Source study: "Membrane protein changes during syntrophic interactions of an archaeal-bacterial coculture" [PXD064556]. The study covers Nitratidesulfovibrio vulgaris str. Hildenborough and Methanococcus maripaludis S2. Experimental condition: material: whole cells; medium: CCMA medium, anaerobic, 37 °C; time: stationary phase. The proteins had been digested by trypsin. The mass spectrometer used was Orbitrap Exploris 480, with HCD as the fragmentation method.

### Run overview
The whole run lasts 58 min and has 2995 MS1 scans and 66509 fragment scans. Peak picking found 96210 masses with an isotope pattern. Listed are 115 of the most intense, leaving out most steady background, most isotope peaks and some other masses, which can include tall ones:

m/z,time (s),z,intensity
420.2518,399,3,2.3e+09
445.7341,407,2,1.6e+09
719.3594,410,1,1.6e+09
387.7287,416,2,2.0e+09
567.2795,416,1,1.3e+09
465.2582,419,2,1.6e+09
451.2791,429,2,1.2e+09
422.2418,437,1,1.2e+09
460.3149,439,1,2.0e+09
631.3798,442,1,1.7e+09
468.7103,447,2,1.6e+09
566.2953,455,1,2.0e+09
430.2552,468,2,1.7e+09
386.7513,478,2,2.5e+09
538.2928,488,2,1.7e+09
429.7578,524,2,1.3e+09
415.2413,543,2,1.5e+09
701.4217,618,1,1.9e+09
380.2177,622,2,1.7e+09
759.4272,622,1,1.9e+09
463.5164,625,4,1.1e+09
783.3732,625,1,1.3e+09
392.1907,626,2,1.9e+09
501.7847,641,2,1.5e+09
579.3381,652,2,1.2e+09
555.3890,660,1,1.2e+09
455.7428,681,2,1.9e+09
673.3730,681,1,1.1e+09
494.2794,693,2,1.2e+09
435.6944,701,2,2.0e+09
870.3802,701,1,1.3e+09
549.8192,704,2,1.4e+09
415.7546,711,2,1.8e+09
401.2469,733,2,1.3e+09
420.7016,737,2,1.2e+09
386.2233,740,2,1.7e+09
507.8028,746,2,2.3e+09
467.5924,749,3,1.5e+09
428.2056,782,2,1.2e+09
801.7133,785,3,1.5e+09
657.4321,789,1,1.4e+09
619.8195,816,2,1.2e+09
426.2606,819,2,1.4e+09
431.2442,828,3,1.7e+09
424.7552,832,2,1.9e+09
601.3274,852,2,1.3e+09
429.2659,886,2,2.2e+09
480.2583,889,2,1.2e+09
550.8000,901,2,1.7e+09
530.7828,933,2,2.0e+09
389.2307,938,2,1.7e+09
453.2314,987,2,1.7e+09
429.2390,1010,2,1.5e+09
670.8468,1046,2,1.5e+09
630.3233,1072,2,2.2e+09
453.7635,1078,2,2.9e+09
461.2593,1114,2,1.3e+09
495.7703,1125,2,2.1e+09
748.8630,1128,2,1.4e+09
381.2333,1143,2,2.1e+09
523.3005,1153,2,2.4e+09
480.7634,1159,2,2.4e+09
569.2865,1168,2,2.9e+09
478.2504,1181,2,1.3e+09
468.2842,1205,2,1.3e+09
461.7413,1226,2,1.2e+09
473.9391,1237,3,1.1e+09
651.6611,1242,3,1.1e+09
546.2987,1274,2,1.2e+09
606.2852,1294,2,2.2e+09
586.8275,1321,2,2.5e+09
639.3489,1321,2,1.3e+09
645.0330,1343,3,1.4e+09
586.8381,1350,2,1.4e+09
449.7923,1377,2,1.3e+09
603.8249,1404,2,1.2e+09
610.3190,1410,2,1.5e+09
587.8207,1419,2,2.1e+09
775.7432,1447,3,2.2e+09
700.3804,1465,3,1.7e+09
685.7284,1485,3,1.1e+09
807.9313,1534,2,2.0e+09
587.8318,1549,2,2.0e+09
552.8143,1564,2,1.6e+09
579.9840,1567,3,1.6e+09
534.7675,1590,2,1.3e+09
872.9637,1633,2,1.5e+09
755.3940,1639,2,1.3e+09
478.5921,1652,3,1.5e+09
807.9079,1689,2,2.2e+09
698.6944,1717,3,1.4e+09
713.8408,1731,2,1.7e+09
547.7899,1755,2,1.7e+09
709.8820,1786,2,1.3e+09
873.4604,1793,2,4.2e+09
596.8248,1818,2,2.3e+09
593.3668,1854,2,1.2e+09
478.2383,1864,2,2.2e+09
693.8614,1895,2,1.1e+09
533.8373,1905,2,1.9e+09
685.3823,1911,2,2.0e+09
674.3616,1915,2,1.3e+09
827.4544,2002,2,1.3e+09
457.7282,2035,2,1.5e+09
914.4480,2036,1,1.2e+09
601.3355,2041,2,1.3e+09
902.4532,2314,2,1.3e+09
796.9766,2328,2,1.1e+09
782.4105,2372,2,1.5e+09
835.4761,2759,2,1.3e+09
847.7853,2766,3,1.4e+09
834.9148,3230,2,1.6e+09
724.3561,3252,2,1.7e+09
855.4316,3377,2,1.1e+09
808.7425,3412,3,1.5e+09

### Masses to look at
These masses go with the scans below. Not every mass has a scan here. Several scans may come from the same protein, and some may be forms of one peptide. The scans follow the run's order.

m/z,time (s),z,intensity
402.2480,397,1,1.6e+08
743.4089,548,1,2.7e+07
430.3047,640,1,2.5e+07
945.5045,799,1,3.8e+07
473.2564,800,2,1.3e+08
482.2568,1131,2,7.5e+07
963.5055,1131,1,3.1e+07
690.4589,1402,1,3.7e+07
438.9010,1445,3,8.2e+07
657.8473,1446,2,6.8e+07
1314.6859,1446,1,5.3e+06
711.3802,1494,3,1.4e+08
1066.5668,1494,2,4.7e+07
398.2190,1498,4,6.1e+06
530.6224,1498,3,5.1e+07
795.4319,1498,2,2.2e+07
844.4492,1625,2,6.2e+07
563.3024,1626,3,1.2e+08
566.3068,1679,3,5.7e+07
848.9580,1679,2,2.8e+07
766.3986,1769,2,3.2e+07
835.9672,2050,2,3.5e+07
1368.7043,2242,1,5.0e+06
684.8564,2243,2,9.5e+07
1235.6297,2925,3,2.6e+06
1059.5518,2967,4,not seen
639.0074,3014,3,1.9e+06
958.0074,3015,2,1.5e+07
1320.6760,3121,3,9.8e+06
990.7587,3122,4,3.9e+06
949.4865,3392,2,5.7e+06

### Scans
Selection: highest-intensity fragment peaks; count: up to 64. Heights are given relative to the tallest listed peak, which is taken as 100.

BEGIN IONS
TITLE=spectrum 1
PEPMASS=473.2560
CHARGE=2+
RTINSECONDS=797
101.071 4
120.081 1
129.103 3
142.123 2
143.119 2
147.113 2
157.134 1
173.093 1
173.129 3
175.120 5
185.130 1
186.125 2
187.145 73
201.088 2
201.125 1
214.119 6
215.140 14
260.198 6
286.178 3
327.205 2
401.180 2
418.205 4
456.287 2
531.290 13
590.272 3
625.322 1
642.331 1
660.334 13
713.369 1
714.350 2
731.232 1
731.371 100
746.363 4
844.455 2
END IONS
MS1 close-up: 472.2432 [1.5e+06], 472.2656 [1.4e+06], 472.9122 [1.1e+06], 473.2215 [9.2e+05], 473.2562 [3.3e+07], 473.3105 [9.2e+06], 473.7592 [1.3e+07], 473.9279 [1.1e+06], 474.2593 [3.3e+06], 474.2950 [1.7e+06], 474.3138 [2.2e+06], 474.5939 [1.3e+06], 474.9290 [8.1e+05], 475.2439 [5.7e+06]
Matched peaks: y1 +R 175.12 | y3 +NE 418.21 | y4 +I 531.29 | y5 +E 660.33 | y6 +A 731.37 | y7 +I 844.46 | b2 +TI 215.14 | b3 +A 286.18 | y3-NH3 401.18 | y6-NH3 714.35 | b6-NH3 625.32 | a2 187.15 | int. IA-CO 157.13 | int. AE-CO 173.09 | int. IA 185.13 | int. AE 201.09
Peptide matches:
1. TIAEINER, very strong

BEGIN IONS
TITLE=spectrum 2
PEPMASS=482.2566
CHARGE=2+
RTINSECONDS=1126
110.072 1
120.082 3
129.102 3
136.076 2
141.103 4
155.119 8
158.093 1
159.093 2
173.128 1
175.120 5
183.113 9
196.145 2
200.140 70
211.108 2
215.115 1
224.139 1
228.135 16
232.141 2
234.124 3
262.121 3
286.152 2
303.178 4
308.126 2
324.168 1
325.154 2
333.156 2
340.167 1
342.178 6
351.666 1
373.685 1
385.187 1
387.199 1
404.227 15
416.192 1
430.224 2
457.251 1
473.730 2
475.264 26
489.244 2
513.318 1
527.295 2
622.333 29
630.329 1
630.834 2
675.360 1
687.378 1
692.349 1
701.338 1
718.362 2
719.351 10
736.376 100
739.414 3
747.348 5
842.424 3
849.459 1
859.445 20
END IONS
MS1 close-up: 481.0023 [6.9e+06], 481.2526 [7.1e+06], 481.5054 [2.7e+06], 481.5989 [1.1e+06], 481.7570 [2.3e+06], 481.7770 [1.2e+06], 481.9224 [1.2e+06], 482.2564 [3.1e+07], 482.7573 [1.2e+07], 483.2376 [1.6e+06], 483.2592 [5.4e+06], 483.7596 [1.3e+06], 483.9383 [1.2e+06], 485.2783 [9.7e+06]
Matched peaks: y1 +R 175.12 | y2 +G 232.14 | y3 +A 303.18 | y4 +T 404.23 | y5 +A 475.26 | y6 +F 622.33 | y7 +N 736.38 | y8 +I 849.46 | b2 +NI 228.14 | b3 +N 342.18 | b4 +F 489.24 | y1-NH3 158.09 | y2-NH3 215.12 | y3-NH3 286.15 | y4-NH3 387.20 | y5-H2O 457.25 | y7-H2O 718.36 | y7-NH3 719.35 | b2-NH3 211.11 | b3-H2O 324.17 | b3-NH3 325.15 | a2 200.14 | int. NF-CO 234.12 | int. NF 262.12 | int. NFA 333.16 | imm(F) 120.08
Peptide matches:
1. NINFATAGR, very strong

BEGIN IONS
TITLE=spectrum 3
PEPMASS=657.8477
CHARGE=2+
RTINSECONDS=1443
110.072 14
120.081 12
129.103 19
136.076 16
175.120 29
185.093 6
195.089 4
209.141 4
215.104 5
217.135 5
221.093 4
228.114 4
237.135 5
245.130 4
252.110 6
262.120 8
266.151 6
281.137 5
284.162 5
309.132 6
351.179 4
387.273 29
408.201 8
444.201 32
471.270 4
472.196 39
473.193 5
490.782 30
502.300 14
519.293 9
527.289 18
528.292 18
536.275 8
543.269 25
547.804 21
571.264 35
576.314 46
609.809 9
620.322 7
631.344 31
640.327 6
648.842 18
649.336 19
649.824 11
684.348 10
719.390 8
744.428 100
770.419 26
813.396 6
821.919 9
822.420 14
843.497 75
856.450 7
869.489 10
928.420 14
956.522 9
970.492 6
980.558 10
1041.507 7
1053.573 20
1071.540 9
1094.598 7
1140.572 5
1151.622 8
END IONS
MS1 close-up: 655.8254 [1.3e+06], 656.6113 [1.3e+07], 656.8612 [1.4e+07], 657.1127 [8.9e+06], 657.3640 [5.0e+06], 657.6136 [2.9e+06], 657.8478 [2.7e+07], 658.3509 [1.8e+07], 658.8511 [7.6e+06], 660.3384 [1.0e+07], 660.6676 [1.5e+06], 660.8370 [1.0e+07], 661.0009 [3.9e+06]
Matched peaks: y1 +R 175.12 | y3 +LV 387.27 | y4 +D 502.30 | y5 +E 631.34 | y6 +I 744.43 | y7 +V 843.50 | y8 +H 980.56 | y8 2+ 490.78 | y9 2+ +G 519.29 | y10 +G 1094.60 | y10 2+ 547.80 | y11 +G 1151.62 | y11 2+ 576.31 | b2 +YG 221.09 | b5 +GGH 472.20 | b6 +V 571.26 | b7 +I 684.35 | b8 +E 813.40 | b9 +D 928.42 | b10 +L 1041.51 | b11 +V 1140.57 | a5 444.20 | a6 543.27 | parent-H2O 2+ 648.84 | parent-NH3 2+ 649.34 | int. GH 195.09 | int. HV-CO 209.14 | int. HV 237.14 | int. GGH 252.11 | int. GGGH 309.13 | int. GGHV 351.18 | imm(H) 110.07 | imm(Y) 136.08
Peptide matches:
1. YGGGHVIEDLVR, very strong
Probable second peptide in the scan: FNPSVIEGPAGAR, charge 2, m/z 657.85; its peaks: b2 262.12 | y5 471.27 | y6 528.29 | y8 770.42 | y9 869.49 | y10 956.52 | y11 1053.57

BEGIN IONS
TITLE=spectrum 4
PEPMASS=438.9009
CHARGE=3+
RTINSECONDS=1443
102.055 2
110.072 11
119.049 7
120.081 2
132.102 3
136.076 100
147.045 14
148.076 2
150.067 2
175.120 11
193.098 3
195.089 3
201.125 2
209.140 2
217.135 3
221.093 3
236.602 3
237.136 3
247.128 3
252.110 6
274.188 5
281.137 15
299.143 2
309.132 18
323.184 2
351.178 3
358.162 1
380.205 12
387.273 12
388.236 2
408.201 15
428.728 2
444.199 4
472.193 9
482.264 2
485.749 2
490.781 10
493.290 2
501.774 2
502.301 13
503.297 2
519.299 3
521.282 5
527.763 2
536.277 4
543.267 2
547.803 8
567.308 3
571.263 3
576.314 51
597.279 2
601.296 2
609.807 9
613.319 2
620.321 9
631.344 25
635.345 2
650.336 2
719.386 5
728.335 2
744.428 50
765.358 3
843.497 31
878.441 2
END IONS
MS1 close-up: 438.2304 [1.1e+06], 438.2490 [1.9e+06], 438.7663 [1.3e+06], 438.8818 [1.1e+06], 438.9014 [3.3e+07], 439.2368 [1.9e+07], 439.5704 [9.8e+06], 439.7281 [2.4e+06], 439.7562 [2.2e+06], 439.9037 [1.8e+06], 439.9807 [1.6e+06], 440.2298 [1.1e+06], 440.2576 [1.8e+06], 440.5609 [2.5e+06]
Same neutral mass as scan 3, at another charge and at about the same time. The peaks in common include that scan's y3, y4, y5, y6, y7, y8 2+, y10 2+ and y11 2+.
Matched peaks: y1 +R 175.12 | y2 +V 274.19 | y3 +L 387.27 | y4 +D 502.30 | y5 +E 631.34 | y6 +I 744.43 | y7 +V 843.50 | y8 2+ +H 490.78 | y10 2+ +GG 547.80 | y11 2+ +G 576.31 | b2 +YG 221.09 | b5 +GGH 472.19 | b5 2+ 236.60 | b6 +V 571.26 | y8-NH3 2+ 482.26 | y11-H2O 2+ 567.31 | a2 193.10 | a5 444.20 | a6 543.27 | int. GH 195.09 | int. HV-CO 209.14 | int. HV 237.14 | int. GGH 252.11 | int. GGGH 309.13 | int. GGHV 351.18 | int. IED 358.16 | imm(E) 102.06 | imm(H) 110.07 | imm(Y) 136.08
Peptide matches:
1. YGGGHVIEDLVR, very strong

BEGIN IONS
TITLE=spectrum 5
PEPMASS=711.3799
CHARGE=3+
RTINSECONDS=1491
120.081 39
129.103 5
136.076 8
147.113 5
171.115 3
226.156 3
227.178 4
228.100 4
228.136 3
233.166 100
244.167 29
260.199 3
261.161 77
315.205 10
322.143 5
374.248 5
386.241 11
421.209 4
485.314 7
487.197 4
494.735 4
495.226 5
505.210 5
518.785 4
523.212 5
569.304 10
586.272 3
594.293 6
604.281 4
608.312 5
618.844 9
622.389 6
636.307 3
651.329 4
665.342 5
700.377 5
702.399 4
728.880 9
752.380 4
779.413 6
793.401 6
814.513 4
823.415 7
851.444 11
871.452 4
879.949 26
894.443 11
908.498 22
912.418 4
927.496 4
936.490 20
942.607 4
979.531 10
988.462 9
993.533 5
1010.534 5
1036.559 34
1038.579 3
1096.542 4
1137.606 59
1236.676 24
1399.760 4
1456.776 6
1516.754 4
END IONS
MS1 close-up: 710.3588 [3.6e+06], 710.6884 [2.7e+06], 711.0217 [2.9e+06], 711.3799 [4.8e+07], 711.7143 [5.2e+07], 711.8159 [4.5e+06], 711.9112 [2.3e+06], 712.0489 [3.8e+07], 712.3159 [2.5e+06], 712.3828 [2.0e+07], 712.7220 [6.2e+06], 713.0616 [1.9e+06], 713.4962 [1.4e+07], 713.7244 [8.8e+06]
Matched peaks: y1 +K 147.11 | y2 +P 244.17 | y3 +A 315.21 | y4 +A 386.24 | y5 +V 485.31 | y9 908.50 | y10 +A 979.53 | y11 +G 1036.56 | y11 2+ 518.79 | y12 +T 1137.61 | y12 2+ 569.30 | y13 +V 1236.68 | y13 2+ 618.84 | y14 +Y 1399.76 | y14 2+ 700.38 | y15 +G 1456.78 | y15 2+ 728.88 | y16 2+ +T 779.41 | y18 2+ +GS 851.44 | y19 2+ +G 879.95 | y20 2+ +L 936.49 | b2 +IF 261.16 | b3 +L 374.25 | y1-H2O 129.10 | y2-H2O 226.16 | y20-H2O 2+ 927.50 | a2 233.17 | int. LG 171.12 | int. LGG 228.14 | int. TGY 322.14 | int. TGYV 421.21 | imm(F) 120.08 | imm(Y) 136.08
Peptide matches:
1. IFLGGSTGYVTGAGTQHVAAPK, very strong

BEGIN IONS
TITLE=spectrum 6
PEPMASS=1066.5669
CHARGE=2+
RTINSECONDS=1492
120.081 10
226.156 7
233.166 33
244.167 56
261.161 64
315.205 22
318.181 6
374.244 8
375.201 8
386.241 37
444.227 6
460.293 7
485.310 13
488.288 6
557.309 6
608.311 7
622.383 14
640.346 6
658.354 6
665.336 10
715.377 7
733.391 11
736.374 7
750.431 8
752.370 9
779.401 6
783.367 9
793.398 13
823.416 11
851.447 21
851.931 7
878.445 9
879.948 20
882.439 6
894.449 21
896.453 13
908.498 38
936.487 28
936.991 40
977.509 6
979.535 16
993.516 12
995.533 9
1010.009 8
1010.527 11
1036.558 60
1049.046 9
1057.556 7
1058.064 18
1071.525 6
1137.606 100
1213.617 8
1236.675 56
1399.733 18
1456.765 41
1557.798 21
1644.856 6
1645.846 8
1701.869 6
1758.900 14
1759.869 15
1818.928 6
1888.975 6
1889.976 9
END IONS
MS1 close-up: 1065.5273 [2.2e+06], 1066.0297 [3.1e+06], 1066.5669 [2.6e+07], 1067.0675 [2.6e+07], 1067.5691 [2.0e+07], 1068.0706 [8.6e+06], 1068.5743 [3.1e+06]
The same neutral mass as scan 5, in a different charge state and at about the same time. Recurring here: that scan's y12, y13, y14, y15, y16 2+, y18 2+, y19 2+ and y20 2+.
Matched peaks: y2 +PK 244.17 | y3 +A 315.21 | y4 +A 386.24 | y5 +V 485.31 | y7 +QH 750.43 | y9 +GT 908.50 | y10 +A 979.54 | y11 +G 1036.56 | y12 +T 1137.61 | y13 +V 1236.68 | y14 +Y 1399.73 | y15 +G 1456.77 | y16 +T 1557.80 | y16 2+ 779.40 | y17 +S 1644.86 | y18 +G 1701.87 | y18 2+ 851.45 | y19 +G 1758.90 | y19 2+ 879.95 | y20 2+ +L 936.49 | y21 2+ +F 1010.01 | b2 +IF 261.16 | b3 +L 374.24 | b5 +GG 488.29 | b8 +STG 733.39 | b9 +Y 896.45 | b10 +V 995.53 | b20 1888.98 | b21 2+ +P 993.52 | y2-H2O 226.16 | b6-H2O 557.31 | b7-H2O 658.35 | b8-H2O 715.38 | b9-H2O 878.45 | b10-H2O 977.51 | a2 233.17 | a5 460.29 | parent-H2O 2+ 1057.56 | parent-NH3 2+ 1058.06 | int. FLG 318.18 | int. FLGG 375.20 | imm(F) 120.08 | y20 2+ iso1 936.99 | y17 iso1 1645.85 | b20 iso1 1889.98
Peptide matches:
1. IFLGGSTGYVTGAGTQHVAAPK, very strong

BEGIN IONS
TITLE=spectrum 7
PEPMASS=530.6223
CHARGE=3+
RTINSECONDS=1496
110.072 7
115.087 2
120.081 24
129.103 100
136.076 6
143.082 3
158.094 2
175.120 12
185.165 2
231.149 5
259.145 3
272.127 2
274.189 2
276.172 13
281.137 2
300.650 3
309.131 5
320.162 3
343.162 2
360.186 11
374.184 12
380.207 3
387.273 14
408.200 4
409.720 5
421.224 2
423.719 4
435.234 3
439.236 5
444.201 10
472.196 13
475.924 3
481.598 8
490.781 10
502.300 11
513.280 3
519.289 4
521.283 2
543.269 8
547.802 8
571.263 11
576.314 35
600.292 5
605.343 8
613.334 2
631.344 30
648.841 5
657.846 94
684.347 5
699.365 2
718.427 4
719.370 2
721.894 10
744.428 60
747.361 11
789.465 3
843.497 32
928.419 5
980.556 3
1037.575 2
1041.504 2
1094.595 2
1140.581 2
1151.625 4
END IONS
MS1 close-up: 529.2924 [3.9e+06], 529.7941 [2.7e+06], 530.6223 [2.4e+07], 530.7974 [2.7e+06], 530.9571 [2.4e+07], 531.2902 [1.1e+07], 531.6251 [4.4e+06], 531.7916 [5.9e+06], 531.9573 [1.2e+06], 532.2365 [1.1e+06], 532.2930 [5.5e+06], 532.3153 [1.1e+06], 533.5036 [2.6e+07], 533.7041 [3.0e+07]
Against scan 4, this peptide measures about 275.16 Da heavier. Shared peaks include that scan's y3, y4, y5, y6, y7, y8 2+, y10 2+ and y11 2+. Shifted by that mass, divided by the ion's charge: that scan's b5 to 747.36 (b7 here), b5 2+ to 374.18 (b7 2+ here).
Matched peaks: y1 +R 175.12 | y2 +V 274.19 | y3 +L 387.27 | y4 +D 502.30 | y5 +E 631.34 | y6 +I 744.43 | y7 +V 843.50 | y8 +H 980.56 | y8 2+ 490.78 | y9 +G 1037.58 | y9 2+ 519.29 | y10 +G 1094.60 | y10 2+ 547.80 | y11 +G 1151.63 | y11 2+ 576.31 | y12 2+ +Y 657.85 | y13 2+ +K 721.89 | y13 3+ 481.60 | b2 +FK 276.17 | b3 +Y 439.24 | b7 747.36 | b7 2+ 374.18 | b8 2+ +V 423.72 | y1-NH3 158.09 | y5-H2O 613.33 | y12-H2O 2+ 648.84 | b2-NH3 259.15 | b3-H2O 421.22 | b13-H2O 2+ 699.37 | a7 719.37 | int. GGGH 309.13 | imm(H) 110.07 | imm(F) 120.08 | imm(Y) 136.08
Peptide matches:
1. FKYGGGHVIEDLVR, very strong

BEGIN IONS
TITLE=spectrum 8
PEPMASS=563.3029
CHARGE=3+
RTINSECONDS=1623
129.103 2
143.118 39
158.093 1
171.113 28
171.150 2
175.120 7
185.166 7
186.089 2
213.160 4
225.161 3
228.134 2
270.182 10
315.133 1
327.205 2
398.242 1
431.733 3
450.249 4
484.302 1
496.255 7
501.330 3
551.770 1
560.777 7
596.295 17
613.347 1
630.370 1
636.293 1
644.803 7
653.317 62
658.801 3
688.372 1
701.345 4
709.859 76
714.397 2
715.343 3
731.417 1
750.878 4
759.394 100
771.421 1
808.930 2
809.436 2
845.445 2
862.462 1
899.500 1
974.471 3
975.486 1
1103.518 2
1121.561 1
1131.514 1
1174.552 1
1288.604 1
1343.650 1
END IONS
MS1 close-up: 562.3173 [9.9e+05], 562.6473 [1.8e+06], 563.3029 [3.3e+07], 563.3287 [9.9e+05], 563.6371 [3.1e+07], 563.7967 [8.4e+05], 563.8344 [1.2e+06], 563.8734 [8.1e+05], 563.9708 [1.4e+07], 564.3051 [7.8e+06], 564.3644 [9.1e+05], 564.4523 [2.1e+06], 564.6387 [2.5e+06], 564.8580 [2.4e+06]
Matched peaks: y1 +R 175.12 | y4 +AVR 501.33 | y5 +E 630.37 | y6 +T 731.42 | y7 +M 862.46 | y7 2+ 431.73 | y8 2+ +E 496.26 | y9 2+ +E 560.78 | y10 2+ +A 596.30 | y11 2+ +N 653.32 | y12 2+ +L 709.86 | y13 2+ +V 759.39 | y14 2+ +V 808.93 | b2 +AV 171.11 | b3 +V 270.18 | y1-NH3 158.09 | y4-NH3 484.30 | y5-NH3 613.35 | y6-NH3 714.40 | y8-NH3 974.47 | y9-NH3 1103.52 | y9-H2O 2+ 551.77 | y10-NH3 1174.55 | y11-NH3 1288.60 | y11-NH3 2+ 644.80 | y12-NH3 2+ 701.35 | y13-NH3 2+ 750.88 | a2 143.12 | int. VL-CO 185.17 | int. NA 186.09 | int. VL 213.16 | int. LN 228.13 | int. NAE 315.13 | int. VLN 327.21 | int. VLNA 398.24 | y14 2+ iso1 809.44
Peptide matches:
1. AVVLNAEEMTEAVRR, very strong

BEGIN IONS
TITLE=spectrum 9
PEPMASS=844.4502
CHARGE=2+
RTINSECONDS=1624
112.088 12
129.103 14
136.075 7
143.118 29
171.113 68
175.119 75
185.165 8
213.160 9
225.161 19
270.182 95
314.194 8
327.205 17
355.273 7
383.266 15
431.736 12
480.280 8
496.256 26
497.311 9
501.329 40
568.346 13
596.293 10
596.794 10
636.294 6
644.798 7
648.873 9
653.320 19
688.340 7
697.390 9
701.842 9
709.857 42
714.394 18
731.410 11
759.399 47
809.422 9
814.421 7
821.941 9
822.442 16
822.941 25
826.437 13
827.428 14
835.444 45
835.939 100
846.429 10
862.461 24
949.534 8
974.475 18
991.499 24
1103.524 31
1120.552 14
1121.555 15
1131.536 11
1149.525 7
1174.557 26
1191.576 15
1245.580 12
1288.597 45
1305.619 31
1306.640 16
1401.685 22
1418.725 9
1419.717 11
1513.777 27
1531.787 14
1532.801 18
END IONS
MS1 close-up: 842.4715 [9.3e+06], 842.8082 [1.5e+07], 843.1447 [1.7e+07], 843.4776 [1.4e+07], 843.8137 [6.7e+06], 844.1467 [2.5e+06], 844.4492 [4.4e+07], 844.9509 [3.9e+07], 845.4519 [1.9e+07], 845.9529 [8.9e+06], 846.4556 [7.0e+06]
The same neutral mass as scan 8, in a different charge state and at about the same time. The peaks in common include that scan's y6, y7, y7 2+, y8 2+, y10 2+, y11 2+, y12 2+ and y13 2+.
Matched peaks: y1 +R 175.12 | y4 +AVR 501.33 | y6 +TE 731.41 | y7 +M 862.46 | y7 2+ 431.74 | y8 +E 991.50 | y8 2+ 496.26 | y9 +E 1120.55 | y10 +A 1191.58 | y10 2+ 596.29 | y11 +N 1305.62 | y11 2+ 653.32 | y12 +L 1418.73 | y12 2+ 709.86 | y13 2+ +V 759.40 | b2 +AV 171.11 | b3 +V 270.18 | b4 +L 383.27 | b5 +N 497.31 | b6 +A 568.35 | b7 +E 697.39 | b8 +E 826.44 | b14 1513.78 | y2-NH3 314.19 | y6-NH3 714.39 | y8-NH3 974.48 | y9-NH3 1103.52 | y10-NH3 1174.56 | y11-NH3 1288.60 | y11-NH3 2+ 644.80 | y12-NH3 1401.69 | b5-NH3 480.28 | a2 143.12 | a4 355.27 | parent-H2O 2+ 835.44 | parent-NH3 2+ 835.94 | int. VL-CO 185.17 | int. VL 213.16 | int. VLN 327.21 | imm(R-NH3) 112.09 | y10 2+ iso1 596.79 | y9 iso1 1121.56 | y12 iso1 1419.72
Peptide matches:
1. AVVLNAEEMTEAVRR, very strong

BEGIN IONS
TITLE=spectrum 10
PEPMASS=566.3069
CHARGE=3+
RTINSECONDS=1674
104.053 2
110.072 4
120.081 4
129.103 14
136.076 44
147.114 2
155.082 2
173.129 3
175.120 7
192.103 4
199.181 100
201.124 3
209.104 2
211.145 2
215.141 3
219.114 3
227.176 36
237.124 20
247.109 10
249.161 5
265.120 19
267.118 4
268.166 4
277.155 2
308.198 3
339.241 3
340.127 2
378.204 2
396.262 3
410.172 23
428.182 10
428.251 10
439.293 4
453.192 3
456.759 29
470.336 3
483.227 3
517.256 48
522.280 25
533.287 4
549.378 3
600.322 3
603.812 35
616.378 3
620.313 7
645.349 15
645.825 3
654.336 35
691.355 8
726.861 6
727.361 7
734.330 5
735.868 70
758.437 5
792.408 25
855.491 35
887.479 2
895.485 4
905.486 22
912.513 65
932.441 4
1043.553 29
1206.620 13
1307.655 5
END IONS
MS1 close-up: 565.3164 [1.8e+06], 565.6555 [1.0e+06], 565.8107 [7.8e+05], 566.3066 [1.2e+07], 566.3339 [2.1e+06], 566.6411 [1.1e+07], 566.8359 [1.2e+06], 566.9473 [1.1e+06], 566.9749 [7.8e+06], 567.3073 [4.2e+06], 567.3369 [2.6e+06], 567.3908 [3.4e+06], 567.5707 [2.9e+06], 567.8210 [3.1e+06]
Matched peaks: y1 +R 175.12 | y4 +PNM 517.26 | y5 +K 645.35 | y6 +L 758.44 | y7 +P 855.49 | y7 2+ 428.25 | y8 +G 912.51 | y8 2+ 456.76 | y9 +M 1043.55 | y9 2+ 522.28 | y10 +Y 1206.62 | y10 2+ 603.81 | y11 +T 1307.66 | y11 2+ 654.34 | y12 2+ +Y 735.87 | y13 2+ +I 792.41 | b2 +II 227.18 | y8-NH3 895.49 | y11-NH3 2+ 645.83 | y12-H2O 2+ 726.86 | y12-NH3 2+ 727.36 | a2 199.18 | int. GP 155.08 | int. PL 211.15 | int. YT-CO 237.12 | int. YT-H2O 247.11 | int. IY-CO 249.16 | int. YT 265.12 | int. GPL 268.17 | int. IY 277.16 | int. PLK 339.24 | int. IYT 378.20 | int. GPLK 396.26 | int. YTY-H2O 410.17 | int. YTY 428.18 | imm(M) 104.05 | imm(Y) 136.08
Peptide matches:
1. IIYTYMGPLKPNMR, very strong

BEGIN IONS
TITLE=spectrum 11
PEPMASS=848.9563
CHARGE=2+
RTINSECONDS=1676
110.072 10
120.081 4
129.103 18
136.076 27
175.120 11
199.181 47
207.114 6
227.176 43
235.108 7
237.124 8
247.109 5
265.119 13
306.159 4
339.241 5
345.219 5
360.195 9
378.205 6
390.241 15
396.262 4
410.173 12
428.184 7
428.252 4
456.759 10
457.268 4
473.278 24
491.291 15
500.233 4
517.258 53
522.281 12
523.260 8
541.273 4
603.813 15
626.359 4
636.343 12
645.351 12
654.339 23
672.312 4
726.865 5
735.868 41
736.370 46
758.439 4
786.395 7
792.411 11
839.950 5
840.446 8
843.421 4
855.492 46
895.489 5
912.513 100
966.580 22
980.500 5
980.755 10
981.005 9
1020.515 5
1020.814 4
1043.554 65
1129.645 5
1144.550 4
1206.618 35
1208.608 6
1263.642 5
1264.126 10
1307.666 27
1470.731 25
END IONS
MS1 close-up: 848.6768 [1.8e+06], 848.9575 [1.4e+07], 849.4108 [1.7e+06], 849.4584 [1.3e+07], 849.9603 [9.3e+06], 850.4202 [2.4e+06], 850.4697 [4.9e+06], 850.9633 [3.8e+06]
The same neutral mass as scan 10, at another charge and at about the same time. Recurring here: scan 10's y9, y9 2+, y10, y10 2+, y11, y11 2+, y12 2+ and y13 2+.
Matched peaks: y1 +R 175.12 | y2 +M 306.16 | y4 +PN 517.26 | y5 +K 645.35 | y6 +L 758.44 | y7 +P 855.49 | y7 2+ 428.25 | y8 +G 912.51 | y8 2+ 456.76 | y9 +M 1043.55 | y9 2+ 522.28 | y10 +Y 1206.62 | y10 2+ 603.81 | y11 +T 1307.67 | y11 2+ 654.34 | y12 +Y 1470.73 | y12 2+ 735.87 | y13 2+ +I 792.41 | b2 +II 227.18 | b3 +Y 390.24 | b4 +T 491.29 | y4-NH3 500.23 | y8-NH3 895.49 | y12-H2O 2+ 726.87 | b4-H2O 473.28 | b5-H2O 636.34 | a2 199.18 | parent-H2O 2+ 839.95 | parent-NH3 2+ 840.45 | int. YT-CO 237.12 | int. YT-H2O 247.11 | int. YT 265.12 | int. PLK 339.24 | int. IYT-H2O 360.20 | int. IYT 378.21 | int. GPLK 396.26 | int. YTY-H2O 410.17 | int. YTY 428.18 | imm(Y) 136.08 | y12 2+ iso1 736.37
Peptide matches:
1. IIYTYMGPLKPNMR, very strong

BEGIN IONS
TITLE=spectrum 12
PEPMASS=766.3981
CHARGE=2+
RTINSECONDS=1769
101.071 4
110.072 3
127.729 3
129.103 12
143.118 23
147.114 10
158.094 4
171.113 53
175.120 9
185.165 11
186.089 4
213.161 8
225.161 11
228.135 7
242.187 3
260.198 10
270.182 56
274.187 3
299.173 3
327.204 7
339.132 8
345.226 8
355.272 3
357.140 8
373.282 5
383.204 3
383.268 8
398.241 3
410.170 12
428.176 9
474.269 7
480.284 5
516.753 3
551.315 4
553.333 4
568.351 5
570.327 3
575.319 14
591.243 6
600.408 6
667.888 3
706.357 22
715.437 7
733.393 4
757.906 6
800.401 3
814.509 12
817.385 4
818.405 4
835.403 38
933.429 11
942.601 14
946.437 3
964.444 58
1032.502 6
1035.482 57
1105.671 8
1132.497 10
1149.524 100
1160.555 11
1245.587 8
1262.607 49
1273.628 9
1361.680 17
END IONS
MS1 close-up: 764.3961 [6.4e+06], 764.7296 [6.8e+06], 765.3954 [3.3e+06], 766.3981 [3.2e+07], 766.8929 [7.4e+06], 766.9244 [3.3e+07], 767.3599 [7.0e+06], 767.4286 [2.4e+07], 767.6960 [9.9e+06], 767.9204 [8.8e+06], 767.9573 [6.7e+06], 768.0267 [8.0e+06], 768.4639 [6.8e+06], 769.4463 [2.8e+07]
Against scan 9, this peptide measures about 156.10 Da lighter. Recurring here: that scan's b2, b3, b4, b6 and y1. Moved by the same mass: that scan's y4 to 345.23 (y3 here), y6 to 575.32 (y5 here), y7 to 706.36 (y6 here), y8 to 835.40 (y7 here), y9 to 964.44 (y8 here).
Matched peaks: y1 +R 175.12 | y2 +V 274.19 | y3 +A 345.23 | y4 +E 474.27 | y5 +T 575.32 | y6 +M 706.36 | y7 +E 835.40 | y8 +E 964.44 | y9 +A 1035.48 | y10 +N 1149.52 | y11 +L 1262.61 | y12 +V 1361.68 | b2 +AV 171.11 | b3 +V 270.18 | b4 +L 383.27 | b6 +NA 568.35 | y1-NH3 158.09 | y7-H2O 817.39 | y8-H2O 946.44 | y10-NH3 1132.50 | y11-NH3 1245.59 | b5-NH3 480.28 | b6-NH3 551.32 | a2 143.12 | a3 242.19 | a4 355.27 | int. VL-CO 185.17 | int. NA 186.09 | int. VL 213.16 | int. LN 228.14 | int. LNA 299.17 | int. VLN 327.20 | int. VLNA 398.24
Peptide matches:
1. AVVLNAEEMTEAVR, very strong

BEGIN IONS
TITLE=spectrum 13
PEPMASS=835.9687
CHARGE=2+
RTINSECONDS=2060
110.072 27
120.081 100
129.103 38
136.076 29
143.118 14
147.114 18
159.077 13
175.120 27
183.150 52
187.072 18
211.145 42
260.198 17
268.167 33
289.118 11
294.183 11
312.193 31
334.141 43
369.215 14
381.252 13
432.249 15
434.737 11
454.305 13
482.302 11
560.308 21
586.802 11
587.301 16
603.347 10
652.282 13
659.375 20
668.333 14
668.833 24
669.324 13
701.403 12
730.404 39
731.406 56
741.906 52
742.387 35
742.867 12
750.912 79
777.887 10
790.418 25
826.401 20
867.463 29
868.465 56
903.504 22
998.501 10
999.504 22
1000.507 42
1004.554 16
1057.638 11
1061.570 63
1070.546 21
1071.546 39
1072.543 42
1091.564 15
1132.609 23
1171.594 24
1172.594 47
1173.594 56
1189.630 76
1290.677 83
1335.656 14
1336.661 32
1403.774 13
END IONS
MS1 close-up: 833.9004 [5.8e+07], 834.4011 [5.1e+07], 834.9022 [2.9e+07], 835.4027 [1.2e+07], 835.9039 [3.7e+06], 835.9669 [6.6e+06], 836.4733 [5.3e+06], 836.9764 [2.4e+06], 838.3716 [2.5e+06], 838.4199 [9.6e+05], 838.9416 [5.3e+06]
Matched peaks: y1 +K 147.11 | y2 +L 260.20 | y4 +GD 432.25 | y5 +Q 560.31 | y6 +V 659.38 | y7 +M 790.42 | y8 +L 903.50 | y9 +T 1004.55 | y10 +G 1061.57 | y11 +A 1132.61 | y12 +G 1189.63 | y13 +T 1290.68 | y14 +L 1403.77 | y15 2+ +P 750.91 | b3 +GLP 268.17 | b4 +L 381.25 | b5 +T 482.30 | y1-H2O 129.10 | y12-NH3 1172.59 | y12-NH3 2+ 586.80 | y15-H2O 2+ 741.91 | a2 143.12 | a5 454.31 | int. PLT-H2O 294.18 | int. PLT 312.19 | int. PLTG 369.22 | y12-NH3 2+ iso1 587.30 | y12-NH3 iso1 1173.59
Peptide matches:
1. GLPLTGAGTLMVQGDLK, very strong

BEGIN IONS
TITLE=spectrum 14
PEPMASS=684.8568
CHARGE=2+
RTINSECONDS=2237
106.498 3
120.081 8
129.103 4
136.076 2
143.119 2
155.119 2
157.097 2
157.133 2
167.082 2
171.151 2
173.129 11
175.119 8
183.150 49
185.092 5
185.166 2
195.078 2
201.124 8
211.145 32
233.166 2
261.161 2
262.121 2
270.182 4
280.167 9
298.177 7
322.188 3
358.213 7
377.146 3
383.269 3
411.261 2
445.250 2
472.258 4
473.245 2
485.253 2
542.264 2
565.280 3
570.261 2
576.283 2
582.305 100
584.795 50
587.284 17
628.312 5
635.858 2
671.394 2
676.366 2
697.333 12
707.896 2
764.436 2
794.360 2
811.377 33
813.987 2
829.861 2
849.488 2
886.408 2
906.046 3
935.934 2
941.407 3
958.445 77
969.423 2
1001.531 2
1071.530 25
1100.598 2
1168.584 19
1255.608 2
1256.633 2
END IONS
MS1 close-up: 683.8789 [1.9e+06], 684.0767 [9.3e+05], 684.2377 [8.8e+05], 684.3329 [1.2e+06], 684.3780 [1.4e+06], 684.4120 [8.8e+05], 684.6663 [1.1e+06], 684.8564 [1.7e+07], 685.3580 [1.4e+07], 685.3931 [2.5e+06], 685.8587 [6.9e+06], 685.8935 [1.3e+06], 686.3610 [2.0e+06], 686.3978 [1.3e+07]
Matched peaks: y1 +R 175.12 | y2 +F 322.19 | y3 +Y 485.25 | y4 +P 582.31 | y5 +D 697.33 | y6 +N 811.38 | y7 +F 958.45 | y8 +L 1071.53 | y9 +P 1168.58 | y9 2+ 584.80 | y10 +S 1255.61 | y10 2+ 628.31 | b2 +LS 201.12 | b3 +P 298.18 | b4 +L 411.26 | y4-NH3 565.28 | y9-NH3 2+ 576.28 | b3-H2O 280.17 | a2 173.13 | a3 270.18 | a4 383.27 | int. SP-CO 157.10 | int. SP-H2O 167.08 | int. PL-CO 183.15 | int. SP 185.09 | int. PL 211.15 | int. LF-CO 233.17 | int. LF 261.16 | int. FN 262.12 | int. PLF 358.21 | int. FND 377.15 | int. PLFN 472.26 | int. PLFND 587.28 | imm(F) 120.08 | imm(Y) 136.08
Peptide matches:
1. LSPLFNDPYFR, very strong

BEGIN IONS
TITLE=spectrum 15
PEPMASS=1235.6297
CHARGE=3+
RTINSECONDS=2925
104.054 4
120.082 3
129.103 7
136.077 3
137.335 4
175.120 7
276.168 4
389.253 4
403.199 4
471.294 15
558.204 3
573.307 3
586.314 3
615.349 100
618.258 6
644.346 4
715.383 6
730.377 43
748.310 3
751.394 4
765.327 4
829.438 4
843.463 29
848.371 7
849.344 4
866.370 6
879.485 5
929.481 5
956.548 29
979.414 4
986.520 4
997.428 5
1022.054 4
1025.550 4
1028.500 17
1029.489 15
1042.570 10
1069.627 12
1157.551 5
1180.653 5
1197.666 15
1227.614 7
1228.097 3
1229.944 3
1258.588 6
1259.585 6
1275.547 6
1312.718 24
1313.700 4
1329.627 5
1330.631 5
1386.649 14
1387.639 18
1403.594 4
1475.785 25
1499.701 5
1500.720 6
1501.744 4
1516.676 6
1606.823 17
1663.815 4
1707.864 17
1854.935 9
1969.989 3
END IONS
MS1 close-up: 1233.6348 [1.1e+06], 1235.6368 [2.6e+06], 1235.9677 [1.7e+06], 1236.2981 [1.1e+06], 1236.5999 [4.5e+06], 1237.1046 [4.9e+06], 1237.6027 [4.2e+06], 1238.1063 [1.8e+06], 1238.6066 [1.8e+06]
Matched peaks: y4 471.29 | y5 +D 586.31 | y9 1028.50 | y10 +E 1157.55 | y11 +T 1258.59 | y12 +A 1329.63 | y13 +G 1386.65 | y14 +I 1499.70 | b9 1042.57 | b14 2+ 751.39 | b16 2+ +LA 843.46 | y1-H2O 129.10 | b9-NH3 1025.55 | imm(Y) 136.08 | y11 iso1 1259.59 | y12 iso1 1330.63
Peptide matches:
1. TSKVWLNNVPAYAGLAAVDAYIGATEPTEDDPLNK at M+1, strong

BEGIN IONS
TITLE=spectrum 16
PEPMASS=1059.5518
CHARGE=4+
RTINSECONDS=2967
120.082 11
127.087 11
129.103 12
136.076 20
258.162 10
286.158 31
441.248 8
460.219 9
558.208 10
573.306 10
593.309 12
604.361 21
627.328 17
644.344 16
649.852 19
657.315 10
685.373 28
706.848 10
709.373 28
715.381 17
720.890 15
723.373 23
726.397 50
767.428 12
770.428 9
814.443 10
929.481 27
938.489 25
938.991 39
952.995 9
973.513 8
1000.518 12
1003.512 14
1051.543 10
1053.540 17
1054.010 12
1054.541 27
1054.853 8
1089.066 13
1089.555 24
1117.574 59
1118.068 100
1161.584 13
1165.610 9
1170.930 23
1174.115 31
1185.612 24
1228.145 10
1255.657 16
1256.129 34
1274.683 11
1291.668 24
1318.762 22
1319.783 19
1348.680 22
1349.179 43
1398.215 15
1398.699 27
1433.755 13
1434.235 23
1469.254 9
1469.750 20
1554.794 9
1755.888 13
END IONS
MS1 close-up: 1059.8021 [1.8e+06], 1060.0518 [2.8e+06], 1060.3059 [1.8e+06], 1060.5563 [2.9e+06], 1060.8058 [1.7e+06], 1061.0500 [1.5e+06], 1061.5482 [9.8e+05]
Matched peaks: y5 604.36 | y6 +Y 767.43 | y11 1318.76 | y16 2+ 938.49 | y18 2+ +TE 1053.54 | y19 2+ +A 1089.07 | y20 2+ +G 1117.57 | y21 2+ +I 1174.12 | y22 2+ +Y 1255.66 | y24 2+ +DA 1348.68 | y25 2+ +V 1398.22 | y26 2+ +A 1433.76 | y27 2+ +A 1469.25 | b2 +VW 286.16 | b5 +LNN 627.33 | b6 +V 726.40 | b11 1185.61 | y1-H2O 129.10 | y16-H2O 2+ 929.48 | y21-NH3 2+ 1165.61 | b6-NH3 709.37 | a2 258.16 | int. LNNV 441.25 | int. PTEDD 558.21 | int. PAYAGL 573.31 | imm(F) 120.08 | imm(Y) 136.08 | y16 2+ iso1 938.99 | y20 2+ iso1 1118.07 | y24 2+ iso1 1349.18 | y27 2+ iso1 1469.75
Peptide matches:
1. VWLNNVPAYAGLAAVDAYIGATEPTEDDPLNKVYPGRFK, strong

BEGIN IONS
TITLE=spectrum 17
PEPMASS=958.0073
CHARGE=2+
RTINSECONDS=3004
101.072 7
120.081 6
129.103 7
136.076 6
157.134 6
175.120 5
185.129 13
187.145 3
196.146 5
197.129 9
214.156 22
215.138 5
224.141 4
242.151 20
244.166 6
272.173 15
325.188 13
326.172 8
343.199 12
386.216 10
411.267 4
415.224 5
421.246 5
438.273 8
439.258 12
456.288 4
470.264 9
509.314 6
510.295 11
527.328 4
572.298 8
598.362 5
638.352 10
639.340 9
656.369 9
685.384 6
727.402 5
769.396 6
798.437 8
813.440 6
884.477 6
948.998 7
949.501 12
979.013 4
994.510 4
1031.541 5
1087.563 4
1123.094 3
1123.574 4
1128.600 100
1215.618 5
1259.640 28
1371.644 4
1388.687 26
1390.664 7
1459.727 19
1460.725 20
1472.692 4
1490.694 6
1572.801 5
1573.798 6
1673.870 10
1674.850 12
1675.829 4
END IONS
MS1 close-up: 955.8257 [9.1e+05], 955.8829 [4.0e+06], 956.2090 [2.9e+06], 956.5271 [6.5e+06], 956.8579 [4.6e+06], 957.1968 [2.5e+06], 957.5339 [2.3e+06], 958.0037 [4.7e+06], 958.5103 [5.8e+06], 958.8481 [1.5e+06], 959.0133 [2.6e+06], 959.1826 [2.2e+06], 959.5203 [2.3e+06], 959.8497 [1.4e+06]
Matched peaks: y1 +R 175.12 | y2 +P 272.17 | y3 +N 386.22 | y4 +W 572.30 | y5 +L 685.38 | y6 +Q 813.44 | y7 +A 884.48 | y9 +PF 1128.60 | y10 +M 1259.64 | y11 +E 1388.69 | y12 +A 1459.73 | y13 +L 1572.80 | y14 +T 1673.87 | b2 +QI 242.15 | b3 +T 343.20 | b4 +L 456.29 | b5 +A 527.33 | b6 +E 656.37 | b9 +MPF 1031.54 | y11-NH3 1371.64 | b2-H2O 224.14 | b3-H2O 325.19 | b3-NH3 326.17 | b4-H2O 438.27 | b4-NH3 439.26 | b5-H2O 509.31 | b5-NH3 510.30 | b6-H2O 638.35 | b6-NH3 639.34 | b7-H2O 769.40 | a1 101.07 | a2 214.16 | parent-H2O 2+ 949.00 | parent-NH3 2+ 949.50 | int. LA-CO 157.13 | int. LA 185.13 | int. TLAE 415.22 | imm(F) 120.08 | y12 iso1 1460.73 | y13 iso1 1573.80
Peptide matches:
1. QITLAEMPFAQLWNPR, very strong

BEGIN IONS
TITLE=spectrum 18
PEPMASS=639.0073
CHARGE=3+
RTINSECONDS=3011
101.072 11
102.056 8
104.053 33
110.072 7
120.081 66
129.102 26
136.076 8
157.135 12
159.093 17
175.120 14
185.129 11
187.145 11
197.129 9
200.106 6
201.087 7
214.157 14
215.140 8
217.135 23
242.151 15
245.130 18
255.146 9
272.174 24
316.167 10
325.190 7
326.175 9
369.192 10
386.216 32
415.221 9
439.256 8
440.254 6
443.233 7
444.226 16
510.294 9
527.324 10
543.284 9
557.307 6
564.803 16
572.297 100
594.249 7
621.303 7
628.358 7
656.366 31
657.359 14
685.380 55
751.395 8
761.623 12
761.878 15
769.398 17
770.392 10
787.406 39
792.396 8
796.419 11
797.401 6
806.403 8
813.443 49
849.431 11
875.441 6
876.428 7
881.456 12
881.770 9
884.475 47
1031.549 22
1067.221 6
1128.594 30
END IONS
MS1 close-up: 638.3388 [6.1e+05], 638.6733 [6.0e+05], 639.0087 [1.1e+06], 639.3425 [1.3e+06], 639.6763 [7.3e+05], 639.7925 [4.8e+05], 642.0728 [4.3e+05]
The same neutral mass as scan 17, in a different charge state and at about the same time. Recurring here: that scan's y1, y2, y3, y4, y5, y6, y7 and y9.
Matched peaks: y1 +R 175.12 | y2 +P 272.17 | y3 +N 386.22 | y4 +W 572.30 | y5 +L 685.38 | y6 +Q 813.44 | y7 +A 884.48 | y8 +F 1031.55 | y9 +P 1128.59 | y9 2+ 564.80 | b2 +QI 242.15 | b5 +TLA 527.32 | b6 +E 656.37 | b7 +M 787.41 | y2-NH3 255.15 | y3-NH3 369.19 | y6-NH3 796.42 | b3-H2O 325.19 | b3-NH3 326.18 | b4-NH3 439.26 | b5-NH3 510.29 | b7-H2O 769.40 | a1 101.07 | a2 214.16 | int. LA-CO 157.14 | int. LA 185.13 | int. IT-CO 187.15 | int. IT-H2O 197.13 | int. AQ 200.11 | int. AE 201.09 | int. IT 215.14 | int. PF-CO 217.14 | int. PF 245.13 | int. PFA 316.17 | int. TLAE 415.22 | int. PFAQ 444.23 | int. PFAQL 557.31 | imm(E) 102.06 | imm(M) 104.05 | imm(F) 120.08 | imm(W) 159.09
Peptide matches:
1. QITLAEMPFAQLWNPR, very strong

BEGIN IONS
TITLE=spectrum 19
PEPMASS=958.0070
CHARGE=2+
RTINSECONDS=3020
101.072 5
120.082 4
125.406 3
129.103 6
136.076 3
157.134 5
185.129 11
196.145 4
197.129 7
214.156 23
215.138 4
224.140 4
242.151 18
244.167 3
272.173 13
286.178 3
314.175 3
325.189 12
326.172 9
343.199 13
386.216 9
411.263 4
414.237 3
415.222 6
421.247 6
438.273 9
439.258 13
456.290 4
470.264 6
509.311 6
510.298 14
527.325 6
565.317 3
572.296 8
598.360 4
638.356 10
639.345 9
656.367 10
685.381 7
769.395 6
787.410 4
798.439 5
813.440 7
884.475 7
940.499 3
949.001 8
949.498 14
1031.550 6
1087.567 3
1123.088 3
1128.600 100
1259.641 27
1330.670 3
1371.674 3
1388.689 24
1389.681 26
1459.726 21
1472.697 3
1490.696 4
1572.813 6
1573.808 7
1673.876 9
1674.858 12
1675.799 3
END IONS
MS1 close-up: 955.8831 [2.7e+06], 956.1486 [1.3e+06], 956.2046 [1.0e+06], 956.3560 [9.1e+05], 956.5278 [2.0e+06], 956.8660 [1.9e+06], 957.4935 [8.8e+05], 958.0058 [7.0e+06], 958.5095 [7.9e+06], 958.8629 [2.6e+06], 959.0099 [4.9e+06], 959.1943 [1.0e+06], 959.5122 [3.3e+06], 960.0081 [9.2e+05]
The same precursor as scan 17 and at about the same time. Recurring here: scan 17's y6, y7, y9, y10, y11, y12, y13 and y14.
Matched peaks: y2 +PR 272.17 | y3 +N 386.22 | y4 +W 572.30 | y5 +L 685.38 | y6 +Q 813.44 | y7 +A 884.48 | y8 +F 1031.55 | y9 +P 1128.60 | y10 +M 1259.64 | y11 +E 1388.69 | y12 +A 1459.73 | y13 +L 1572.81 | y14 +T 1673.88 | b2 +QI 242.15 | b3 +T 343.20 | b4 +L 456.29 | b5 +A 527.33 | b6 +E 656.37 | b7 +M 787.41 | y11-NH3 1371.67 | b2-H2O 224.14 | b3-H2O 325.19 | b3-NH3 326.17 | b4-H2O 438.27 | b4-NH3 439.26 | b5-H2O 509.31 | b5-NH3 510.30 | b6-H2O 638.36 | b6-NH3 639.35 | b7-H2O 769.40 | a1 101.07 | a2 214.16 | parent-H2O 2+ 949.00 | parent-NH3 2+ 949.50 | int. LA-CO 157.13 | int. LA 185.13 | int. IT-H2O 197.13 | int. IT 215.14 | int. TLA 286.18 | int. LAE 314.18 | int. TLAE 415.22 | imm(F) 120.08 | y11 iso1 1389.68 | y13 iso1 1573.81
Peptide matches:
1. QITLAEMPFAQLWNPR, very strong

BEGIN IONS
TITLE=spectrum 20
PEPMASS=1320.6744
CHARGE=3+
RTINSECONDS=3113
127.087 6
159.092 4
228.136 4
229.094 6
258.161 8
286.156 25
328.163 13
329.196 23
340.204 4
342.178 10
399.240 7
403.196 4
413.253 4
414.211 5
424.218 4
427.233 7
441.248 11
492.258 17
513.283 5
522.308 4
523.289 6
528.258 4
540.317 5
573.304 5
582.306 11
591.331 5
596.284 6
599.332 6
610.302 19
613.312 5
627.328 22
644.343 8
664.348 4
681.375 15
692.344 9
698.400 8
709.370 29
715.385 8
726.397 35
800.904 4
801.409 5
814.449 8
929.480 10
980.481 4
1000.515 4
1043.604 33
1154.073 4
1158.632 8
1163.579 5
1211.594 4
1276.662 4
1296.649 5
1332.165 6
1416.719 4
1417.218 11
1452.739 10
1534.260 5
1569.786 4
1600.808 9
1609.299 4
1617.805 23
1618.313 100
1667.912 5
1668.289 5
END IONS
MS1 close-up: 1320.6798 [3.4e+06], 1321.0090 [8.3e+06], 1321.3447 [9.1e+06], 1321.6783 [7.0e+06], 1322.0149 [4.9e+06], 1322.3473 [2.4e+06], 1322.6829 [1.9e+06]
Relative to scan 16, the neutral mass is about 275.18 Da lighter. The peaks in common include that scan's b2, b5 and b6. Moved by the same mass, divided by the ion's charge: that scan's y6 to 492.26 (y4 here), y11 to 1043.60 (y9 here), y16 2+ to 800.90 (y14 2+ here).
Matched peaks: y3 +PGR 329.20 | y4 +Y 492.26 | y5 +V 591.33 | y9 1043.60 | y9 2+ 522.31 | y10 +D 1158.63 | y14 1600.81 | y14 2+ 800.90 | y27 2+ 1416.72 | y31 2+ 1617.81 | b2 +VW 286.16 | b3 +L 399.24 | b4 +N 513.28 | b5 +N 627.33 | b6 +V 726.40 | y31-NH3 2+ 1609.30 | b5-NH3 610.30 | b6-NH3 709.37 | a2 258.16 | a5 599.33 | a6 698.40 | int. LN 228.14 | int. NN 229.09 | int. NNV 328.16 | int. LNN 342.18 | int. LNNV 441.25 | int. WLNN 528.26 | int. PAYAGL 573.30 | imm(W) 159.09 | y14 2+ iso1 801.41 | y27 2+ iso1 1417.22
Peptide matches:
1. VWLNNVPAYAGLAAVDAYIGATEPTEDDPLNKVYPGR, strong

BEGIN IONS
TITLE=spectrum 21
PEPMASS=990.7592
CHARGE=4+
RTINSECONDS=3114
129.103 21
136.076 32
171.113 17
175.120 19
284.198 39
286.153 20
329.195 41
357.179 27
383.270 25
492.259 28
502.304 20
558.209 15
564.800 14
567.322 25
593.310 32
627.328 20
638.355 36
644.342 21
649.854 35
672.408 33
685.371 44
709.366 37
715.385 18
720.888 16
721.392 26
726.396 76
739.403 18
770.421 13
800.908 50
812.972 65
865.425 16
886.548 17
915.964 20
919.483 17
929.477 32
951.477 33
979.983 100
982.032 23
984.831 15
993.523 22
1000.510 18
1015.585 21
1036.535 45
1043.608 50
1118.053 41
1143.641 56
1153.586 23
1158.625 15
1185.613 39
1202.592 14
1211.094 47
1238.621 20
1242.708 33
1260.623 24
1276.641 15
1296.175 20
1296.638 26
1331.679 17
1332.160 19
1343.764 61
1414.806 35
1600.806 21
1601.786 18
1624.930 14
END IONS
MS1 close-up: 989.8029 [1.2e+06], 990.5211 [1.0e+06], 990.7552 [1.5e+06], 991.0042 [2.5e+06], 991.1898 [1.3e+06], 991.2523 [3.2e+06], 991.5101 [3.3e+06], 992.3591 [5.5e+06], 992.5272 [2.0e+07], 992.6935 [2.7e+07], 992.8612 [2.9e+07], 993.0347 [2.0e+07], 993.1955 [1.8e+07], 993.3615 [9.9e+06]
The same neutral mass as scan 20, at another charge and at about the same time. Shared peaks include that scan's b5, b6, y3, y4, y9, y10, y14 and y14 2+.
Matched peaks: y1 +R 175.12 | y3 +PG 329.20 | y4 +Y 492.26 | y9 1043.61 | y10 +D 1158.63 | y14 1600.81 | y14 2+ 800.91 | y15 2+ +E 865.43 | y16 2+ +T 915.96 | y17 2+ +A 951.48 | y18 2+ +G 979.98 | y19 2+ +I 1036.54 | y20 2+ +Y 1118.05 | y21 2+ +A 1153.59 | y22 2+ +D 1211.09 | y23 2+ +V 1260.62 | y25 2+ +AA 1331.68 | b2 +VW 286.15 | b5 +LNN 627.33 | b6 +V 726.40 | b11 1185.61 | y22-NH3 2+ 1202.59 | b6-NH3 709.37 | int. GL 171.11 | int. AAVD 357.18 | int. PTEDD 558.21 | imm(Y) 136.08
Peptide matches:
1. VWLNNVPAYAGLAAVDAYIGATEPTEDDPLNKVYPGR, very strong

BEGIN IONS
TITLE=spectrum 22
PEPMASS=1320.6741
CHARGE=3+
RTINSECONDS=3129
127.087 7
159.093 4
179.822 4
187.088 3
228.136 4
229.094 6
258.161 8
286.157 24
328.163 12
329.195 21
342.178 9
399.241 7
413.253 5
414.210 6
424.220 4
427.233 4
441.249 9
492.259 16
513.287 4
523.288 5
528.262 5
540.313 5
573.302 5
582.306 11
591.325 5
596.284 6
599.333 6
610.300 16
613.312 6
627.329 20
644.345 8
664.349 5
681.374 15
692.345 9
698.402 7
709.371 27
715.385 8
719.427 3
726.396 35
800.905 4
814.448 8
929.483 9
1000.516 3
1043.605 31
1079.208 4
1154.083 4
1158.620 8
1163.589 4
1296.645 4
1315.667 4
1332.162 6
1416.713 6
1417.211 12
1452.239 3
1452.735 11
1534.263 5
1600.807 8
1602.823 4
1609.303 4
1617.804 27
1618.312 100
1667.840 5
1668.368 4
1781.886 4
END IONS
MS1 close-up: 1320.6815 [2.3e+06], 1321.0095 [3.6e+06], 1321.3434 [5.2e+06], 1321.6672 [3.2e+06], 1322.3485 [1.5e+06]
Same precursor as scan 20 and at about the same time. The peaks in common include that scan's y3, y4, y5, y9, y14, y14 2+, y27 2+ and y31 2+.
Matched peaks: y3 +PGR 329.20 | y4 +Y 492.26 | y5 +V 591.33 | y6 +K 719.43 | y9 +PLN 1043.61 | y14 1600.81 | y14 2+ 800.91 | y27 2+ 1416.71 | y28 2+ +A 1452.24 | y31 2+ +PAY 1617.80 | b2 +VW 286.16 | b3 +L 399.24 | b4 +N 513.29 | b5 +N 627.33 | b6 +V 726.40 | y31-NH3 2+ 1609.30 | b5-NH3 610.30 | b6-NH3 709.37 | a2 258.16 | a5 599.33 | a6 698.40 | int. LN 228.14 | int. NN 229.09 | int. NNV 328.16 | int. LNN 342.18 | int. LNNV 441.25 | int. WLNN 528.26 | int. PAYAGL 573.30 | imm(W) 159.09 | y27 2+ iso1 1417.21 | y28 2+ iso1 1452.74 | y31 2+ iso1 1618.31
Peptide matches:
1. VWLNNVPAYAGLAAVDAYIGATEPTEDDPLNKVYPGR, strong

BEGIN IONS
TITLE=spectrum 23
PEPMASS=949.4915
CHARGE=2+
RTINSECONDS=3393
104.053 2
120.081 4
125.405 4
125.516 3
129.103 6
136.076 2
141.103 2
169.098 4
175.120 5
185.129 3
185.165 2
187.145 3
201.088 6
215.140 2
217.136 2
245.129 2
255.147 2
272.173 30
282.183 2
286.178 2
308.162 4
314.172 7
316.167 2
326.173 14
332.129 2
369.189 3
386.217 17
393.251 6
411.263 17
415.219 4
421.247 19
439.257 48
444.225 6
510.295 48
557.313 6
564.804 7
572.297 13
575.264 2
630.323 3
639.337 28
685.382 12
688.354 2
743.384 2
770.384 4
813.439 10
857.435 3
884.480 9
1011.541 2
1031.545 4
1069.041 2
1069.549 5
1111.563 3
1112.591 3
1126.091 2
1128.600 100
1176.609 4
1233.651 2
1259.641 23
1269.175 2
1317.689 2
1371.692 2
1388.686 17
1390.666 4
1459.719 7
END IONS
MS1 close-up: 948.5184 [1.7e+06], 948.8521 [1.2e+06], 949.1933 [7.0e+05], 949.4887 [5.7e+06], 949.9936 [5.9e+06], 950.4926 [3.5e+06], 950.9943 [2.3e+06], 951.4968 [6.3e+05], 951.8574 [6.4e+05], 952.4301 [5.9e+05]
Compared with scan 19, the neutral mass is about 17.03 Da lighter. Recurring here: that scan's y5, y6, y7, y8, y9, y10, y11 and y12. Moved by the same mass: scan 19's b3 to 326.17, b4 to 439.26, b5 to 510.30, b6 to 639.34, b7 to 770.38.
Matched peaks: y1 +R 175.12 | y2 +P 272.17 | y3 +N 386.22 | y4 +W 572.30 | y5 +L 685.38 | y6 +Q 813.44 | y7 +A 884.48 | y8 +F 1031.55 | y9 +P 1128.60 | y9 2+ 564.80 | y10 +M 1259.64 | y10 2+ 630.32 | y11 +E 1388.69 | y12 +A 1459.72 | b3 +[-17.0265]-QIT 326.17 | b4 +L 439.26 | b5 +A 510.30 | b6 +E 639.34 | b7 +M 770.38 | y2-NH3 255.15 | y3-NH3 369.19 | b3-H2O 308.16 | b4-H2O 421.25 | a4 411.26 | int. LA 185.13 | int. IT-CO 187.15 | int. AE 201.09 | int. IT 215.14 | int. PF-CO 217.14 | int. PF 245.13 | int. TLA 286.18 | int. LAE 314.17 | int. PFA 316.17 | int. AEM 332.13 | int. TLAE 415.22 | int. PFAQ 444.23 | int. PFAQL 557.31 | imm(M) 104.05 | imm(F) 120.08
Peptide matches:
1. [-17.0265]-QITLAEMPFAQLWNPR, very strong

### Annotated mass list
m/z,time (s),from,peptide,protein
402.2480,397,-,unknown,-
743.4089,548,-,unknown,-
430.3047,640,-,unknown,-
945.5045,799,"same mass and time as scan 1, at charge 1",TIAEINER,Homocysteine biosynthesis enzyme sulfur-incorporation domain-containing protein (Q727B7)
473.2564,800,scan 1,TIAEINER,Homocysteine biosynthesis enzyme sulfur-incorporation domain-containing protein (Q727B7)
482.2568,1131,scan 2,NINFATAGR,Homocysteine biosynthesis enzyme sulfur-incorporation domain-containing protein (Q727B7)
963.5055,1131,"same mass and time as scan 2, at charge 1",NINFATAGR,Homocysteine biosynthesis enzyme sulfur-incorporation domain-containing protein (Q727B7)
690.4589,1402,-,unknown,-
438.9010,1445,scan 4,YGGGHVIEDLVR,Homocysteine biosynthesis enzyme sulfur-incorporation domain-containing protein (Q727B7)
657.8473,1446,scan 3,YGGGHVIEDLVR,Homocysteine biosynthesis enzyme sulfur-incorporation domain-containing protein (Q727B7)
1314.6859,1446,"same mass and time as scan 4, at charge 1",YGGGHVIEDLVR,Homocysteine biosynthesis enzyme sulfur-incorporation domain-containing protein (Q727B7)
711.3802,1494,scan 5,IFLGGSTGYVTGAGTQHVAAPK,Homocysteine biosynthesis enzyme sulfur-incorporation domain-containing protein (Q727B7)
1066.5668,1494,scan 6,IFLGGSTGYVTGAGTQHVAAPK,Homocysteine biosynthesis enzyme sulfur-incorporation domain-containing protein (Q727B7)
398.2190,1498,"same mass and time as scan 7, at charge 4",FKYGGGHVIEDLVR,Homocysteine biosynthesis enzyme sulfur-incorporation domain-containing protein (Q727B7)
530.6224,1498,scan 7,FKYGGGHVIEDLVR,Homocysteine biosynthesis enzyme sulfur-incorporation domain-containing protein (Q727B7)
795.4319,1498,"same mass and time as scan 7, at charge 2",FKYGGGHVIEDLVR,Homocysteine biosynthesis enzyme sulfur-incorporation domain-containing protein (Q727B7)
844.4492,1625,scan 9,AVVLNAEEMTEAVRR,Homocysteine biosynthesis enzyme sulfur-incorporation domain-containing protein (Q727B7)
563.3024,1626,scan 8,AVVLNAEEMTEAVRR,Homocysteine biosynthesis enzyme sulfur-incorporation domain-containing protein (Q727B7)
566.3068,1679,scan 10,IIYTYMGPLKPNMR,Homocysteine biosynthesis enzyme sulfur-incorporation domain-containing protein (Q727B7)
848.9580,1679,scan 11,IIYTYMGPLKPNMR,Homocysteine biosynthesis enzyme sulfur-incorporation domain-containing protein (Q727B7)
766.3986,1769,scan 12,AVVLNAEEMTEAVR,Homocysteine biosynthesis enzyme sulfur-incorporation domain-containing protein (Q727B7)
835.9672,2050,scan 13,GLPLTGAGTLMVQGDLK,Homocysteine biosynthesis enzyme sulfur-incorporation domain-containing protein (Q727B7)
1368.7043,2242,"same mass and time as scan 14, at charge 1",LSPLFNDPYFR,Homocysteine biosynthesis enzyme sulfur-incorporation domain-containing protein (Q727B7)
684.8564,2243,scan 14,LSPLFNDPYFR,Homocysteine biosynthesis enzyme sulfur-incorporation domain-containing protein (Q727B7)
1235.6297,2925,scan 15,TSKVWLNNVPAYAGLAAVDAYIGATEPTEDDPLNK at M+1,Homocysteine biosynthesis enzyme sulfur-incorporation domain-containing protein (Q727B7)
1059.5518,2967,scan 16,VWLNNVPAYAGLAAVDAYIGATEPTEDDPLNKVYPGRFK,Homocysteine biosynthesis enzyme sulfur-incorporation domain-containing protein (Q727B7)
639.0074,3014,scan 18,QITLAEMPFAQLWNPR,Homocysteine biosynthesis enzyme sulfur-incorporation domain-containing protein (Q727B7)
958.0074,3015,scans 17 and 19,QITLAEMPFAQLWNPR,Homocysteine biosynthesis enzyme sulfur-incorporation domain-containing protein (Q727B7)
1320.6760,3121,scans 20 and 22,VWLNNVPAYAGLAAVDAYIGATEPTEDDPLNKVYPGR,Homocysteine biosynthesis enzyme sulfur-incorporation domain-containing protein (Q727B7)
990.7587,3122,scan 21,VWLNNVPAYAGLAAVDAYIGATEPTEDDPLNKVYPGR,Homocysteine biosynthesis enzyme sulfur-incorporation domain-containing protein (Q727B7)
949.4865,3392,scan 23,[-17.0265]-QITLAEMPFAQLWNPR,Homocysteine biosynthesis enzyme sulfur-incorporation domain-containing protein (Q727B7)

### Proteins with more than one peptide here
- Scans 1, 2, 3, 4, 5, 6, 7, 8, 9, 10, 11, 12, 13, 14, 15, 16, 17, 18, 19, 20, 21, 22 and 23: 14 peptides of Homocysteine biosynthesis enzyme sulfur-incorporation domain-containing protein (DVU_2938, Q727B7, Nitratidesulfovibrio vulgaris). These scans cover residues 9-16, 22-36, 76-129, 153-168, 184-217, 225-246 and 251-267 of its 390 residues.